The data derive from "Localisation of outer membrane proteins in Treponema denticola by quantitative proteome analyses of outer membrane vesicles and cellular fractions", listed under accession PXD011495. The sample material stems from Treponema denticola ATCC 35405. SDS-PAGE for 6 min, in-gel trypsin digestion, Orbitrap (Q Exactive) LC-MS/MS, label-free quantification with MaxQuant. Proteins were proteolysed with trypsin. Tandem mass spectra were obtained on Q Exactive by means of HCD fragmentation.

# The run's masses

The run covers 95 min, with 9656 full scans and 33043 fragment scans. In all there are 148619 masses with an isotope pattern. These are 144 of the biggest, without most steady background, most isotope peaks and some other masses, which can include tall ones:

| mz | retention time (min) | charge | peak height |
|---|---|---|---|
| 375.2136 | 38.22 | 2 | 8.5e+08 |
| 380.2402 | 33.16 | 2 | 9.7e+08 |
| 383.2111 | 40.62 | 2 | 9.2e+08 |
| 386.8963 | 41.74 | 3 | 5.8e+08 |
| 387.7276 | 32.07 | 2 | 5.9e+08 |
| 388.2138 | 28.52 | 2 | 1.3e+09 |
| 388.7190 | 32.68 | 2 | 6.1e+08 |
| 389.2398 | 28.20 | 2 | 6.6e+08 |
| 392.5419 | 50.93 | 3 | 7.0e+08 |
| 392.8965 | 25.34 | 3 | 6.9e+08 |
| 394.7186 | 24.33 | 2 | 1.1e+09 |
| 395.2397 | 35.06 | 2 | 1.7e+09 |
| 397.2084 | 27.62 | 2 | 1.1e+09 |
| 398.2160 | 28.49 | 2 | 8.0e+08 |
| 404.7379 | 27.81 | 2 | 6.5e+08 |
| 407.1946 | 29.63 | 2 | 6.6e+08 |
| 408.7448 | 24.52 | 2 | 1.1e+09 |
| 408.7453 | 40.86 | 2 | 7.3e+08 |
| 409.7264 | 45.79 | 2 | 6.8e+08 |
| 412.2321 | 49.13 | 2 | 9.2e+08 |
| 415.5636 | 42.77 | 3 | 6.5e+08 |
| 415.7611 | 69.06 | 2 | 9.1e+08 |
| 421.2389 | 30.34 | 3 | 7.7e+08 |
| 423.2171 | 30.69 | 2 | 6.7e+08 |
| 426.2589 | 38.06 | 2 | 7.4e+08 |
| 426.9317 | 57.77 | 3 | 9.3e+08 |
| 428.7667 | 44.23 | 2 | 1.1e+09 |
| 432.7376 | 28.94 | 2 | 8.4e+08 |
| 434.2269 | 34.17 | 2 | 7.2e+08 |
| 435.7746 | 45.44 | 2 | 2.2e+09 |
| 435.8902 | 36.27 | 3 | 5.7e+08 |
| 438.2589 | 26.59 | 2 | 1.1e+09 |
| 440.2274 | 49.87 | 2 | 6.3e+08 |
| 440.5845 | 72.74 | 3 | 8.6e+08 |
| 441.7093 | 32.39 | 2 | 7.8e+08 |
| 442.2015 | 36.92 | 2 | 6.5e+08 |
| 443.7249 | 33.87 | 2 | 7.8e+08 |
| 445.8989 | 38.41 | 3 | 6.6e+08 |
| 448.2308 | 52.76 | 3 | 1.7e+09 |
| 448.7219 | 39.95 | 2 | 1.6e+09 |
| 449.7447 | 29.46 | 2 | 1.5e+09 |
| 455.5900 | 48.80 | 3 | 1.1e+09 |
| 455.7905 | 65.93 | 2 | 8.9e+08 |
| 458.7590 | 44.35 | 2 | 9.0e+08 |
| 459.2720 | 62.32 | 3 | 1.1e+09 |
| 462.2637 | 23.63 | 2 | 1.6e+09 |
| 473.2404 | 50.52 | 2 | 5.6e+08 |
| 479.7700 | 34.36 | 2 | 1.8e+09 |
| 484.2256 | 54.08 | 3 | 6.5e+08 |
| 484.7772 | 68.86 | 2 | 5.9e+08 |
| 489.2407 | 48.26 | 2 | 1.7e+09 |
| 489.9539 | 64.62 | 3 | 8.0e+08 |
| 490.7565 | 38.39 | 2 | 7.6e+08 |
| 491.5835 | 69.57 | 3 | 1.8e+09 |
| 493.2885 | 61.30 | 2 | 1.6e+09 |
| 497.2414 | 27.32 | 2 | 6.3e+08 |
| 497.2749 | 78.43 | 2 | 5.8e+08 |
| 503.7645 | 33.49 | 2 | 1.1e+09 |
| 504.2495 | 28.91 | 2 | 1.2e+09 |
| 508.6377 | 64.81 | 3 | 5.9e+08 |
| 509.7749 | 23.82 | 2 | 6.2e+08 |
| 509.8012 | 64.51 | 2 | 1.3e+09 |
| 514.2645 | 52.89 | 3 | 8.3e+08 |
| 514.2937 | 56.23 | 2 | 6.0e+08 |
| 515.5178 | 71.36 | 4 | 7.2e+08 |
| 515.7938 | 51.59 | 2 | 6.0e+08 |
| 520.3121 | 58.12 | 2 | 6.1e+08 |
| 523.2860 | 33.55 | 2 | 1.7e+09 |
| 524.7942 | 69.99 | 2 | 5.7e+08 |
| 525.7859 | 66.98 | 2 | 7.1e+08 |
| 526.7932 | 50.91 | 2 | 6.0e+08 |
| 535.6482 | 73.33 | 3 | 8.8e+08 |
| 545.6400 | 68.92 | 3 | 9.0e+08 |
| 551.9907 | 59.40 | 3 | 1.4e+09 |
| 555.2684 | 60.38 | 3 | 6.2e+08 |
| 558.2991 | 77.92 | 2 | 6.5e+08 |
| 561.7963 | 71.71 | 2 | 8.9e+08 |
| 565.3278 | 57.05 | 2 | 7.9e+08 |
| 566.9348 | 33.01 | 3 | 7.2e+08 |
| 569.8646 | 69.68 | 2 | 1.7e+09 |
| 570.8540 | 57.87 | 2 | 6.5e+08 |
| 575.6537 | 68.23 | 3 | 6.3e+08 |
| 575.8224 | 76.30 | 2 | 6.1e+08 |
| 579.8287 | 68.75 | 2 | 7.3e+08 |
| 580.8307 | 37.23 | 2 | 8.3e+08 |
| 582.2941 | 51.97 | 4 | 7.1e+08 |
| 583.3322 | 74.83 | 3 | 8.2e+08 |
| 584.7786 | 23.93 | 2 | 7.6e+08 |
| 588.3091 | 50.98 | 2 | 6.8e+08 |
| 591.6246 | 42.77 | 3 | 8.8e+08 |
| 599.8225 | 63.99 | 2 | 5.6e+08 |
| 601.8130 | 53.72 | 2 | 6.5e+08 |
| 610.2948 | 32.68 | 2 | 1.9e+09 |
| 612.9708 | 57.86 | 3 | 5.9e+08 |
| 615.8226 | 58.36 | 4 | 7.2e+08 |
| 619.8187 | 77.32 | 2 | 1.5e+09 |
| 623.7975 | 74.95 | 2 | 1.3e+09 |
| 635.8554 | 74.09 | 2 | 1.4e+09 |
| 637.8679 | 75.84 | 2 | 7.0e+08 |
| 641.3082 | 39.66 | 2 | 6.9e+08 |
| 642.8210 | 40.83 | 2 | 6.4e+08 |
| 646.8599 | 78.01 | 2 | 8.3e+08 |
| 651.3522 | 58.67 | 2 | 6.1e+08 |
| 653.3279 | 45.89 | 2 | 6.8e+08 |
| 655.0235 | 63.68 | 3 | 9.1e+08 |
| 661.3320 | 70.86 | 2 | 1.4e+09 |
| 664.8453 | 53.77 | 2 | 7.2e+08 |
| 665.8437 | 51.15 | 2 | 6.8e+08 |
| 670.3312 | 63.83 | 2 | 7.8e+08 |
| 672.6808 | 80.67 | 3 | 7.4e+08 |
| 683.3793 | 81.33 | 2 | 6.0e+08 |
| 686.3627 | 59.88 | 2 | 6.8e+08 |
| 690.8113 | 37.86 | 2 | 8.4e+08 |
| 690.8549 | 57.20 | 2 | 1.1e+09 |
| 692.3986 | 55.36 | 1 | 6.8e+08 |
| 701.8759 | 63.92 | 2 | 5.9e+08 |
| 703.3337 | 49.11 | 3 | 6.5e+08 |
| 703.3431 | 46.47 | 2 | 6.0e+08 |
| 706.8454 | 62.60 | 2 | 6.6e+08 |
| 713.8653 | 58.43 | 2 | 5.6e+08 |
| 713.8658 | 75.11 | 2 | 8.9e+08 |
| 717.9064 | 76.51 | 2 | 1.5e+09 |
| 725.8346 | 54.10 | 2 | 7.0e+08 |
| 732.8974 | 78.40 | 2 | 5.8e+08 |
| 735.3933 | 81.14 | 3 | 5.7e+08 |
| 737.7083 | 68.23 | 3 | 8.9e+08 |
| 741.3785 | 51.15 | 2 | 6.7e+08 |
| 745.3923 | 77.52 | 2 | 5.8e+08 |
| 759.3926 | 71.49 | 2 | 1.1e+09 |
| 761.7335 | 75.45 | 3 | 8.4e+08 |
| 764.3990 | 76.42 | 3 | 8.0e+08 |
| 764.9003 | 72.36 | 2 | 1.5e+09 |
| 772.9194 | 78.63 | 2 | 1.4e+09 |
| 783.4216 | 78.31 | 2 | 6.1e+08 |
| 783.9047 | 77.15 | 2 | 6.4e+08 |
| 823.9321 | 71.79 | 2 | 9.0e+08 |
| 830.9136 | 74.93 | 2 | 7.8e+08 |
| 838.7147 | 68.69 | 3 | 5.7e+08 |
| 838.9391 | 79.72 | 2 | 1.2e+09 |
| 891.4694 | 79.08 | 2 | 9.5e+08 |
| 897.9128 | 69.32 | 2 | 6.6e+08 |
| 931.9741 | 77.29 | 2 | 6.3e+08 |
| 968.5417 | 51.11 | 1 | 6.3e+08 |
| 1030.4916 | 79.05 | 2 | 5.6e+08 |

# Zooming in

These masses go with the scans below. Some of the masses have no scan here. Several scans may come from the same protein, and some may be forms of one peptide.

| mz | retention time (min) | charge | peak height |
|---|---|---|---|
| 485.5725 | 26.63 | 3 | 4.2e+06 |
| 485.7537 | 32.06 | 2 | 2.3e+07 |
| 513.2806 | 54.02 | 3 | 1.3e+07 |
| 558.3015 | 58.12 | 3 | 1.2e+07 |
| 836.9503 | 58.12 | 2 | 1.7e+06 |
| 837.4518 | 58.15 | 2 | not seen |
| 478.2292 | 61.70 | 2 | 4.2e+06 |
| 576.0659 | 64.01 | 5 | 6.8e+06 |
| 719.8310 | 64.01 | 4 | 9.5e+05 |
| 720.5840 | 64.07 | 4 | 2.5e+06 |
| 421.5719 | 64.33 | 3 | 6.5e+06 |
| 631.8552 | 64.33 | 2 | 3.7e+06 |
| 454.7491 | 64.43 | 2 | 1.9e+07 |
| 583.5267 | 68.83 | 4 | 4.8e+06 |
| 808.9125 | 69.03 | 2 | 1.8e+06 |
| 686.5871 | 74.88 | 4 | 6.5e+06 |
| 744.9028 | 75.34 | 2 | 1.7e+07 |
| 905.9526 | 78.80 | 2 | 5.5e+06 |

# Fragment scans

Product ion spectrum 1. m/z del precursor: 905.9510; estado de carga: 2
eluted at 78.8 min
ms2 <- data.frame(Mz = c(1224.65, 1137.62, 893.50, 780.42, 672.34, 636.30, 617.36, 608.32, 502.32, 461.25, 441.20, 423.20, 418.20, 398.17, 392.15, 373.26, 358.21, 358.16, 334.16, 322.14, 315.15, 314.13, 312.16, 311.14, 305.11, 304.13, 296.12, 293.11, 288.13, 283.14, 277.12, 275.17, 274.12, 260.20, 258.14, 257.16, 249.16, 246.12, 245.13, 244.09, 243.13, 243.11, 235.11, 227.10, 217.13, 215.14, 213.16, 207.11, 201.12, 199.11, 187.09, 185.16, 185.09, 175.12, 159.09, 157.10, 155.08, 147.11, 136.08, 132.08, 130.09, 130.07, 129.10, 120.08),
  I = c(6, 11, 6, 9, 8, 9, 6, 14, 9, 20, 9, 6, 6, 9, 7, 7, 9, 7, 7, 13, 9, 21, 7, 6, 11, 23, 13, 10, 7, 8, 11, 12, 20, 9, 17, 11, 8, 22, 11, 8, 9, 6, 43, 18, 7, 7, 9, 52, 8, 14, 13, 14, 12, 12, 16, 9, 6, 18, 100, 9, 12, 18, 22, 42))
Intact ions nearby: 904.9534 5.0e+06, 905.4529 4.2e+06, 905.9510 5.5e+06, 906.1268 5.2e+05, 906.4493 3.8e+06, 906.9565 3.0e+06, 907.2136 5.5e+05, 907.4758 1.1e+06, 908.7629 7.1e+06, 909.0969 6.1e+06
Marked peaks:
147.11,y1 +K
260.20,y2 +I
502.32,y4 +LE
617.36,y5 +D
780.42,y6 +Y
893.50,y7 +L
1137.62,y9 +PF
1224.65,y10 +S
274.12,b2 +SW
129.10,y1-H2O
130.09,y1-NH3
246.12,a2
296.12,SPE-H2O internal
314.13,SPE internal
358.16,DLE internal
358.21,PFL internal
636.30,PFLYD internal
120.08,imm F
136.08,imm Y
159.09,imm W
First choice: SWSPESPFLYDLEIK
Probability: 0.99
Alternatives: n/a

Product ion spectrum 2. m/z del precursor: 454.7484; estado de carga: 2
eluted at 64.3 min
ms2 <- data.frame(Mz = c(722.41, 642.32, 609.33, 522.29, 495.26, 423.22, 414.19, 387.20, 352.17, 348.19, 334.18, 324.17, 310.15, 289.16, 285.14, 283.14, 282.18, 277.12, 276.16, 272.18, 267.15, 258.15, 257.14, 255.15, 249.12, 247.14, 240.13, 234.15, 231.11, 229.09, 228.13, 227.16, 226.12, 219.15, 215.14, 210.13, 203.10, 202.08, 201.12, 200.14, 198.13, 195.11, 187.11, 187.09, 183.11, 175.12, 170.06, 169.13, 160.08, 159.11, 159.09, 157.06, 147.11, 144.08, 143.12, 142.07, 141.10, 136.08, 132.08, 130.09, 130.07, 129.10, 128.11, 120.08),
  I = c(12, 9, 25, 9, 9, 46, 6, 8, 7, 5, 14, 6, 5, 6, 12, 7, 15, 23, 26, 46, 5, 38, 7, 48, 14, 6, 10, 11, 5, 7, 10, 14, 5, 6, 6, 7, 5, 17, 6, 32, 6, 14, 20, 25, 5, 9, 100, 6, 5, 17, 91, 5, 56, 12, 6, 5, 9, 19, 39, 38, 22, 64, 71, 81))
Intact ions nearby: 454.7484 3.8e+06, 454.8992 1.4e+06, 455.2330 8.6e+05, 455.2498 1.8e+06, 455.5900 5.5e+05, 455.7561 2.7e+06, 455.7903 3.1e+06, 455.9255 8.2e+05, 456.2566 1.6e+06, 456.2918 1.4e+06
Marked peaks:
147.11,y1 +K
276.16,y2 +E
423.22,y3 +F
522.29,y4 +V
609.33,y5 +S
722.41,y6 +I
387.20,b3 +WIS
129.10,y1-H2O
130.09,y1-NH3
258.15,y2-H2O
272.18,a2
334.18,SVF internal
120.08,imm F
159.09,imm W
First choice: WISVFEK
Probability: 0.99
Alternatives: n/a

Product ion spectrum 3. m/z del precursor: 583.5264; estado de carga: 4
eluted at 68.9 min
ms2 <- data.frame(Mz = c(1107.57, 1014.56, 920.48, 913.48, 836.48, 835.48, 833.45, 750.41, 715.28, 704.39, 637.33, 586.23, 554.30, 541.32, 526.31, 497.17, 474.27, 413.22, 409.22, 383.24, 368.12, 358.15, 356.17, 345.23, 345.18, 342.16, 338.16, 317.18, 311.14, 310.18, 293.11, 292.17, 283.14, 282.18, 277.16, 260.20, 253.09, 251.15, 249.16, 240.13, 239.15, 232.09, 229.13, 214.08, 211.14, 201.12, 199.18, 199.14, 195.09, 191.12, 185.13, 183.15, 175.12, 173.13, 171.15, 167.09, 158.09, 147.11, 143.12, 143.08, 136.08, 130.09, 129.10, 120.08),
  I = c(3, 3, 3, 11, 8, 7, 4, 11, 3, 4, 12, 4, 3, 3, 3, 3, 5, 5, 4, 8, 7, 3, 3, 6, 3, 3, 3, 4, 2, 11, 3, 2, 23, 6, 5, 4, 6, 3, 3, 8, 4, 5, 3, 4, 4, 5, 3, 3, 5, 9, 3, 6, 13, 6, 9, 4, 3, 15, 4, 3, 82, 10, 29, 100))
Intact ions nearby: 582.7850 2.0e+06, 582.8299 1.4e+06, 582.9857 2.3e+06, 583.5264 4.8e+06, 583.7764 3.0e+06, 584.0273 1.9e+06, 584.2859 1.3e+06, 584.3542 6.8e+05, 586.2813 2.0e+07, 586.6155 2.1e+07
Marked peaks: no assignments
First choice: no reliable match

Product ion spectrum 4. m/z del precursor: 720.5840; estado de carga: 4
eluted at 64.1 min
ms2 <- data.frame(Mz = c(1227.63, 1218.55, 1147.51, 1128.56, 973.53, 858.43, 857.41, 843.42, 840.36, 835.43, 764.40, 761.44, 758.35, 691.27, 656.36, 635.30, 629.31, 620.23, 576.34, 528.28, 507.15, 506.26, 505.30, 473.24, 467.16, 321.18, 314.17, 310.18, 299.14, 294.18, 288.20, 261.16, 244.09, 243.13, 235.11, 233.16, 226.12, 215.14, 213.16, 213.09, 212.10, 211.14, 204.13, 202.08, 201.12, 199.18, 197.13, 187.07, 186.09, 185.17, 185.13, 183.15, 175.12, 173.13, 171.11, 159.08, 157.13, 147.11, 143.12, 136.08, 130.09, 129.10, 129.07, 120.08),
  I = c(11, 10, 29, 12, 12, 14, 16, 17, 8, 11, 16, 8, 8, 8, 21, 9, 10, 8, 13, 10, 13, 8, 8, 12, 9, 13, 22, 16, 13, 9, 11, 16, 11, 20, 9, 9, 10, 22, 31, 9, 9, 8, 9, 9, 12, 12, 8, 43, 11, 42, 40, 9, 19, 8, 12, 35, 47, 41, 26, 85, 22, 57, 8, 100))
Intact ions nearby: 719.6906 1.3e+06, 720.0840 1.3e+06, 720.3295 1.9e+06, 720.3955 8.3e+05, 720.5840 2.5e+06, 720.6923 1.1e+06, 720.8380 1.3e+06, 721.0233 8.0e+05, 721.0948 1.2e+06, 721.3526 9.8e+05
Marked peaks:
147.11,y1 +K
310.18,y2 +Y
473.24,y3 +Y
629.31,y9++
857.41,b8
129.10,y1-H2O
130.09,y1-NH3
199.18,a2
244.09,AGD internal
120.08,imm F
136.08,imm Y
First choice: LIDHASGYFDQEAGDFHSYHIYYK as its M+3 isotope
Probability: 0.60
Alternatives: other - 0.40

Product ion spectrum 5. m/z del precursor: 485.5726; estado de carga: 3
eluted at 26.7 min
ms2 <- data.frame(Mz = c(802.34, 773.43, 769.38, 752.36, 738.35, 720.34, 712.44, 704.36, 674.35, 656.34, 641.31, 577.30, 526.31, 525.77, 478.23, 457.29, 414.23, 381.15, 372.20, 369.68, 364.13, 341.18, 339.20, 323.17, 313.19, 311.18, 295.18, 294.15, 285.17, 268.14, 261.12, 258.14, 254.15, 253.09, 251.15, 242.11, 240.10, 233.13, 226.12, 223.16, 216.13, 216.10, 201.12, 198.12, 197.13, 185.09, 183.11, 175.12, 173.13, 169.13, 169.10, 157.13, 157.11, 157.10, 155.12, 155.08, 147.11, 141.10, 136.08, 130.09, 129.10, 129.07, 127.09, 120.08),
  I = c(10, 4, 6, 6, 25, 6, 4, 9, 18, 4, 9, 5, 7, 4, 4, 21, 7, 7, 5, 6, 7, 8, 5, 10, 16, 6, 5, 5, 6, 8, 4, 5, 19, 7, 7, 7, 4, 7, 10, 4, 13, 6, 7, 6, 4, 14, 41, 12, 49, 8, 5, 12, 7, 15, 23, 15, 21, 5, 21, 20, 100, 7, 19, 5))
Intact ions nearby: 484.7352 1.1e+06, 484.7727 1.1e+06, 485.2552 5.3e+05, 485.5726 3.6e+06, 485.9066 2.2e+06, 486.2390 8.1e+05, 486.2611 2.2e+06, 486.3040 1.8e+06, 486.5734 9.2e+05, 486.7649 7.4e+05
Marked peaks: no assignments
First choice: no peptide assigned

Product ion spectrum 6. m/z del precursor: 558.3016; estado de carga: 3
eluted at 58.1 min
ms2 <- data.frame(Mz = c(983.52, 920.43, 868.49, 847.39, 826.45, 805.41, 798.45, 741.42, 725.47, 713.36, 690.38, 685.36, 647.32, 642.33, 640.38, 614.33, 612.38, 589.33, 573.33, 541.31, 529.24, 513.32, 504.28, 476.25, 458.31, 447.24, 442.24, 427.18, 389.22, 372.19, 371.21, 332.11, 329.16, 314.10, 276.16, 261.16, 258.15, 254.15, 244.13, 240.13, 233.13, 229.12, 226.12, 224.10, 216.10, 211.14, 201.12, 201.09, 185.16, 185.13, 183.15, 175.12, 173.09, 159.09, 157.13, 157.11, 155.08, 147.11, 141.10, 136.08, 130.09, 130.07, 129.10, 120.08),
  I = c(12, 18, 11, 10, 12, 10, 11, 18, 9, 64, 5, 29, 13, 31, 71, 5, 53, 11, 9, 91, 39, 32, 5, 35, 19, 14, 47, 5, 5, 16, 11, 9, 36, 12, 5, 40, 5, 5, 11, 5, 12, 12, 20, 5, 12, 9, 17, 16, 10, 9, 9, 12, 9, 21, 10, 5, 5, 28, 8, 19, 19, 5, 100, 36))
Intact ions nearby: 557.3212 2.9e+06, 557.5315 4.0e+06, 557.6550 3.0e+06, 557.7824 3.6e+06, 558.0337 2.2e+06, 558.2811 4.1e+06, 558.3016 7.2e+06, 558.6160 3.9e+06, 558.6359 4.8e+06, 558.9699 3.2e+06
Marked peaks:
147.11,y1 +K
261.16,y2 +N
389.22,y3 +Q
476.25,y4 +S
589.33,y5 +L
690.38,y6 +T
805.41,y7 +D
920.43,y8 +D
329.16,b3 +RGD
442.24,b4 +L
541.31,b5 +V
640.38,b6 +V
868.49,b8 +ID
983.52,b9 +D
129.10,y1-H2O
130.09,y1-NH3
244.13,y2-NH3
372.19,y3-NH3
513.32,a5
612.38,a6
314.10,DDT-H2O internal
332.11,DDT internal
First choice: RGDLVVIDDTLSQNK
Probability: 0.99
Alternatives: n/a

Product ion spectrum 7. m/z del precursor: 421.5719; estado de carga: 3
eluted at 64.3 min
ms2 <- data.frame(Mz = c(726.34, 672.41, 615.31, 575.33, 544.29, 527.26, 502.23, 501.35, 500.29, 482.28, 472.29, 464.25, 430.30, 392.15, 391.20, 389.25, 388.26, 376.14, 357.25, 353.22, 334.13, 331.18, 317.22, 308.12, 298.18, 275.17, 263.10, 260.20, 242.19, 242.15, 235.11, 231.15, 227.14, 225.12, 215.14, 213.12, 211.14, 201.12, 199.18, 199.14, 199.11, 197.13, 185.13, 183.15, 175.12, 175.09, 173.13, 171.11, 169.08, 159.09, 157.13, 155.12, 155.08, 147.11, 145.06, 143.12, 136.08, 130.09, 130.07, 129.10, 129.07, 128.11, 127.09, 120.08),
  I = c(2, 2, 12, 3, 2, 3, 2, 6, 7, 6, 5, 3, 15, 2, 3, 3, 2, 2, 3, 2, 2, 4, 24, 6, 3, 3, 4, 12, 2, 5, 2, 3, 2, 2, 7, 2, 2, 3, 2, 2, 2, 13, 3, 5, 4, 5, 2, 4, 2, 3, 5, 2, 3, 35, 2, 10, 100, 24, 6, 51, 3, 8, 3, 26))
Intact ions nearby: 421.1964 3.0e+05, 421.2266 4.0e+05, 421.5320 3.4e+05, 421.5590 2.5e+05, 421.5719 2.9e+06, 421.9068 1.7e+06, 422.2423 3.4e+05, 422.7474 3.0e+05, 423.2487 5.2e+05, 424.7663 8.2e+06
Marked peaks:
147.11,y1 +K
260.20,y2 +L
317.22,y3 +G
430.30,y4 +L
129.10,y1-H2O
130.09,y1-NH3
242.19,y2-H2O
225.12,b2-H2O
353.22,b3-H2O
500.29,b4-H2O
615.31,b5-H2O
215.14,a2
242.15,ALG internal
389.25,IKF internal
391.20,KFD internal
392.15,FDE internal
120.08,imm F
First choice: EIKFDEALGLK
Probability: 0.99
Alternatives: n/a

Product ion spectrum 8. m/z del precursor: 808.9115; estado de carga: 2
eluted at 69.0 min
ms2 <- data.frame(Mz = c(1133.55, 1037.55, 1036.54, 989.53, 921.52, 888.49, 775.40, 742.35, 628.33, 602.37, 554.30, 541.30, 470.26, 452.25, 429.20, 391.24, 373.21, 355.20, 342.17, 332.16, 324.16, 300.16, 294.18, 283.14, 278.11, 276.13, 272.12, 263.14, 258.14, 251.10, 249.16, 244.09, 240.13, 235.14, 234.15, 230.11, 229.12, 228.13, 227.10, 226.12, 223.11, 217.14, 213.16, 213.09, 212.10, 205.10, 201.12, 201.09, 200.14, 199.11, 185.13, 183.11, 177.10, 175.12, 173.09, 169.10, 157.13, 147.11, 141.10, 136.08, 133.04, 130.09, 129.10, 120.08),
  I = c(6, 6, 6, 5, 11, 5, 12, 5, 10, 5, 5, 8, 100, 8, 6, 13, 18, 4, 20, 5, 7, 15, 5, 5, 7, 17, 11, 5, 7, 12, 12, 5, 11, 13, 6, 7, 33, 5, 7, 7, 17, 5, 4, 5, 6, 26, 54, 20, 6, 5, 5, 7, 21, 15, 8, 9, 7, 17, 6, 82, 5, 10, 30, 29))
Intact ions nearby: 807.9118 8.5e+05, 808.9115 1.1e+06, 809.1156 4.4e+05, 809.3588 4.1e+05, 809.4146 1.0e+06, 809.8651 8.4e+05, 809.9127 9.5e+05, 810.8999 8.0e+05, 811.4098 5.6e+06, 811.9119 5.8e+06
Marked peaks:
147.11,y1 +K
373.21,y3 +PE
470.26,y4 +P
541.30,y5 +A
628.33,y6 +S
775.40,y7 +F
888.49,y8 +I
989.53,y9 +T
229.12,b2 +DI
300.16,b3 +A
429.20,b4 +E
129.10,y1-H2O
130.09,y1-NH3
258.14,y2-H2O
355.20,y3-H2O
452.25,y4-H2O
201.12,a2
141.10,AP-CO internal
157.13,IA-CO internal
169.10,AP internal
173.09,AE-CO internal
185.13,IA internal
199.11,PE-CO internal
201.09,AE internal
212.10,QT-H2O internal
227.10,PE internal
230.11,QT internal
272.12,AEA internal
324.16,PPE internal
120.08,imm F
First choice: DIAEAQTIFSAPPEK
Probability: 0.99
Alternatives: n/a

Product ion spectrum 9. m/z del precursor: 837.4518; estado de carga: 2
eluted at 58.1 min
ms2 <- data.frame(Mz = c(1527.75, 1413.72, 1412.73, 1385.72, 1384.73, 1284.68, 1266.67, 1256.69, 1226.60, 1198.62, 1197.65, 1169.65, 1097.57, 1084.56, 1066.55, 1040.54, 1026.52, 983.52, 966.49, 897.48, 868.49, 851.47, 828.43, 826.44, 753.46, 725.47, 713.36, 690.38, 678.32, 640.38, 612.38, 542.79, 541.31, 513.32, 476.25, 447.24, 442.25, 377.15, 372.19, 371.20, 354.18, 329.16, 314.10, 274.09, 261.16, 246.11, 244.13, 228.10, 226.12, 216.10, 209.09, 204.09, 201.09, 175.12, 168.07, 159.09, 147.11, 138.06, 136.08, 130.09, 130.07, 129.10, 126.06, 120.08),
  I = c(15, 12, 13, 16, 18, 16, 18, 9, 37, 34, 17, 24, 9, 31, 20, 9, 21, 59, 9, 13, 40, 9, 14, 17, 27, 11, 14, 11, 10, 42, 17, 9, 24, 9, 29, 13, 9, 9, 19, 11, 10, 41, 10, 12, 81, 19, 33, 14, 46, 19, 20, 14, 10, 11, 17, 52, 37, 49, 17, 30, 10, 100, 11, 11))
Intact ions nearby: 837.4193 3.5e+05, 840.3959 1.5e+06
Marked peaks:
147.11,y1 +K
261.16,y2 +N
476.25,y4 +SQ
690.38,y6 +TL
329.16,b3 +RGD
442.25,b4 +L
541.31,b5 +V
640.38,b6 +V
753.46,b7 +I
868.49,b8 +D
983.52,b9 +D
1084.56,b10 +T
542.79,b10++
1197.65,b11 +L
1284.68,b12 +S
1412.73,b13 +Q
129.10,y1-H2O
130.09,y1-NH3
244.13,y2-NH3
371.20,y3-H2O
372.19,y3-NH3
851.47,b8-NH3
966.49,b9-NH3
1066.55,b10-H2O
1266.67,b12-H2O
513.32,a5
612.38,a6
725.47,a7
1169.65,a11
1256.69,a12
828.43,precursor-NH3++
216.10,SQ internal
First choice: RGDLVVIDDTLSQNK as its M+1 isotope
Probability: 0.99
Alternatives: n/a

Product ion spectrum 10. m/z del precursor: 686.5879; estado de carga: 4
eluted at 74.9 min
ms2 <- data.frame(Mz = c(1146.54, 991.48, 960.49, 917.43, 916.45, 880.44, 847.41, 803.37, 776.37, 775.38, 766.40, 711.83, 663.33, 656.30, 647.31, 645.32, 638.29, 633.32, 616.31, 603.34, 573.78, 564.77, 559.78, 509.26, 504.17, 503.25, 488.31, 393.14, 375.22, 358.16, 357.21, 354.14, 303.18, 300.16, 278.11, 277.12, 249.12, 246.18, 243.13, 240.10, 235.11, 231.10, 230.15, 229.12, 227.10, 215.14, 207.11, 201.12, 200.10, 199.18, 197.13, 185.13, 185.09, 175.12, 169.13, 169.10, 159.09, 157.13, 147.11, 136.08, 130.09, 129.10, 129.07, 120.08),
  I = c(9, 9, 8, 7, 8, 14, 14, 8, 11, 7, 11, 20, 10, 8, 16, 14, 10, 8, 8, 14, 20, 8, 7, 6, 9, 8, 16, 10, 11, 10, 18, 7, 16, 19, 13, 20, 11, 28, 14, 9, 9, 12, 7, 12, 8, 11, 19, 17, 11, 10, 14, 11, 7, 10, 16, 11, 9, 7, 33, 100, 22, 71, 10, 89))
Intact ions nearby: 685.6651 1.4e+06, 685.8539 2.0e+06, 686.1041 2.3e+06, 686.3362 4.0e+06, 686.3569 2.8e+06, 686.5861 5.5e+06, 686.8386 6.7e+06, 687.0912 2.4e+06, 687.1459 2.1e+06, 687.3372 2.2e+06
Marked peaks:
147.11,y1 +K
246.18,y2 +V
375.22,y3 +E
488.31,y4 +I
603.34,y5 +D
766.40,y6 +Y
880.44,y7 +N
230.15,b2 +TK
656.30,b6
803.37,b7 +F
916.45,b8 +L
509.26,b9++ +T
1146.54,b10 +E
573.78,b10++
647.31,b11++ +F
711.83,b12++ +E
129.10,y1-H2O
130.09,y1-NH3
357.21,y3-H2O
991.48,y8-NH3
559.78,y9-H2O++
638.29,b6-H2O
564.77,b10-H2O++
775.38,a7
157.13,LA-CO internal
185.13,LA internal
197.13,LT-H2O internal
200.10,AQ internal
201.12,DI-CO internal
215.14,LT internal
229.12,DI internal
231.10,TE internal
243.13,EL internal
249.12,EF-CO internal
277.12,EF internal
278.11,NY internal
358.16,DIE internal
393.14,NYD internal
120.08,imm F
136.08,imm Y
First choice: TKDSSHFLTEFELAQQNYDIEVK as its M+1 isotope
Probability: 0.98
Alternatives: n/a

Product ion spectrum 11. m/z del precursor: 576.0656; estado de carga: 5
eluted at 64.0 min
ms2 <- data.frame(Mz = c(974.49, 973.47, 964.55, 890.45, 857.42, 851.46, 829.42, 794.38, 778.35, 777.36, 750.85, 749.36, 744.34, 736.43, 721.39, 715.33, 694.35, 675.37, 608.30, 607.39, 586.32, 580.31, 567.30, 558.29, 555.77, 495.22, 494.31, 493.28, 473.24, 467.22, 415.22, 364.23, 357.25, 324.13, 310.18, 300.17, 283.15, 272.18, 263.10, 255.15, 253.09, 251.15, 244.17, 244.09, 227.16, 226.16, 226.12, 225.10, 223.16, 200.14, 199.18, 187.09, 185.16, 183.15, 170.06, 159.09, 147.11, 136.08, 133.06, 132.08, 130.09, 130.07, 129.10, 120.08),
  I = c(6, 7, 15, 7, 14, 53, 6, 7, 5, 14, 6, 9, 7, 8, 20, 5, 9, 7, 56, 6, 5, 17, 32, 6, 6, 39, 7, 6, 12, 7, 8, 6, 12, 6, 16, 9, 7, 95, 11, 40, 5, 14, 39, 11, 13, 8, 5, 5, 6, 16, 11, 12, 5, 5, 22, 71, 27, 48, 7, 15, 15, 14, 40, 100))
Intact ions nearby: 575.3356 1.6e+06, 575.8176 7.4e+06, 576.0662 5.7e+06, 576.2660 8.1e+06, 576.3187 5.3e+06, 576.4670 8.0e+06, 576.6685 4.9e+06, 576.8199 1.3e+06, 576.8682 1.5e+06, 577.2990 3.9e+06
Marked peaks:
147.11,y1 +K
310.18,y2 +Y
473.24,y3 +Y
586.32,y4 +I
973.47,y7 +SYH
555.77,y8++ +H
715.33,y11++ +GDF
750.85,y12++ +A
694.35,b7
857.42,b8 +Y
129.10,y1-H2O
130.09,y1-NH3
199.18,a2
829.42,a8
244.09,AGD internal
324.13,DHA internal
120.08,imm F
136.08,imm Y
First choice: LIDHASGYFDQEAGDFHSYHIYYK
Probability: 0.90
Alternatives: n/a

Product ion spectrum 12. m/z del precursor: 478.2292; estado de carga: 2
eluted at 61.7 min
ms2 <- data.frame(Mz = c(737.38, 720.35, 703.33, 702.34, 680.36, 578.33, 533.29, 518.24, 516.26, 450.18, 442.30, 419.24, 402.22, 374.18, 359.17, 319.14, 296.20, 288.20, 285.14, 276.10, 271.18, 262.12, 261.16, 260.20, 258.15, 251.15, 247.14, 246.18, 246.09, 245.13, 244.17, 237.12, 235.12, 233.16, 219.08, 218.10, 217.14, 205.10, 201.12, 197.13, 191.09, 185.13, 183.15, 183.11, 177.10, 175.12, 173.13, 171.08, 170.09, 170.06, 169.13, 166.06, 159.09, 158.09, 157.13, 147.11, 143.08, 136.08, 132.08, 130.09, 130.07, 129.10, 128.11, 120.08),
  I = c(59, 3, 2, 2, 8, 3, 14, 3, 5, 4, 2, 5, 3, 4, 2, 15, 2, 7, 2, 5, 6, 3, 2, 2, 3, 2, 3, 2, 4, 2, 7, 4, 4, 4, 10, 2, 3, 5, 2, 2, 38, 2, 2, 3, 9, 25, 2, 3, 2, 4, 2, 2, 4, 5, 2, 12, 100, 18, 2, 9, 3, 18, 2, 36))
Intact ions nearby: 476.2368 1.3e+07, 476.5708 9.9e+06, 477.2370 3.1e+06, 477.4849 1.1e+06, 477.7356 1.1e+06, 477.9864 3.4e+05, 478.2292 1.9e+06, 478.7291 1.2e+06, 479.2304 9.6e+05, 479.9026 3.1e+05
Marked peaks:
175.12,y1 +R
288.20,y2 +L
419.24,y3 +M
533.29,y4 +N
680.36,y5 +F
737.38,y6 +G
219.08,b2 +SM
276.10,b3 +G
158.09,y1-NH3
271.18,y2-NH3
402.22,y3-NH3
516.26,y4-NH3
720.35,y6-NH3
191.09,a2
177.10,GF-CO internal
205.10,GF internal
217.14,ML-CO internal
218.10,NM-CO internal
245.13,ML internal
246.09,NM internal
262.12,FN internal
319.14,GFN internal
359.17,NML internal
450.18,MGFN internal
120.08,imm F
First choice: SMGFNMLR
Probability: 0.99
Alternatives: n/a

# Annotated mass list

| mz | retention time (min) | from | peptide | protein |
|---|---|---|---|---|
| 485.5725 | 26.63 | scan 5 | no label | - |
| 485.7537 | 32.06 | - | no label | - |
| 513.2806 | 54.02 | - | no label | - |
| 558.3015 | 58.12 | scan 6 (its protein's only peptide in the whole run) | RGDLVVIDDTLSQNK | Signal peptidase I (Q73MP3) (rests on one peptide) |
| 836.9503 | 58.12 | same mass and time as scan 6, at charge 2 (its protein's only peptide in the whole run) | RGDLVVIDDTLSQNK | Signal peptidase I (Q73MP3) (rests on one peptide) |
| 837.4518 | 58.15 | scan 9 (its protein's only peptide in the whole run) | RGDLVVIDDTLSQNK as its M+1 isotope | Signal peptidase I (Q73MP3) (rests on one peptide) |
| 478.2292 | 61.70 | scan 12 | SMGFNMLR | Glycosyl hydrolase, family 2 (Q73LY2) |
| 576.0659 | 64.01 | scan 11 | LIDHASGYFDQEAGDFHSYHIYYK | Glycosyl hydrolase, family 2 (Q73LY2) |
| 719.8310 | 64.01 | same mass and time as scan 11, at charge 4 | LIDHASGYFDQEAGDFHSYHIYYK | Glycosyl hydrolase, family 2 (Q73LY2) |
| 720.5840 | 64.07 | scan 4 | LIDHASGYFDQEAGDFHSYHIYYK as its M+3 isotope (uncertain) | Glycosyl hydrolase, family 2 (Q73LY2), if the peptide is right |
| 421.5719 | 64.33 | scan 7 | EIKFDEALGLK | Glycosyl hydrolase, family 2 (Q73LY2) |
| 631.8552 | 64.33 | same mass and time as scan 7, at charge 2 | EIKFDEALGLK | Glycosyl hydrolase, family 2 (Q73LY2) |
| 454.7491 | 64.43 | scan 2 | WISVFEK | Glycosyl transferase, group 1 family protein (Q73QR9) |
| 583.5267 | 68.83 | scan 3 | no label | - |
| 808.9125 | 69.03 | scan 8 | DIAEAQTIFSAPPEK | Glycosyl transferase, group 1 family protein (Q73QR9) |
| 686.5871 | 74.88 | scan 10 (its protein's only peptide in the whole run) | TKDSSHFLTEFELAQQNYDIEVK as its M+1 isotope | Signal peptidase I (Q73MP3) (rests on one peptide) |
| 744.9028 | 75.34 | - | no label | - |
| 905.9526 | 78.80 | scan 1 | SWSPESPFLYDLEIK | Glycosyl hydrolase, family 2 (Q73LY2) |

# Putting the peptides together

- Scans 1, 7, 11 and 12: 4 peptides of Glycosyl hydrolase, family 2 (TDE_1730, Q73LY2). These scans cover residues 257-271, 337-344, 459-482 and 573-583 of its 600 residues. Scan 4 may belong here too.
- Scans 2 and 8: 2 peptides of Glycosyl transferase, group 1 family protein (TDE_0374, Q73QR9). These scans cover residues 113-119 and 193-207 of its 428 residues.
- Scans 6, 9 and 10: 2 peptides of Signal peptidase I (TDE_1465, Q73MP3). These scans cover residues 75-89 and 143-165 of its 233 residues.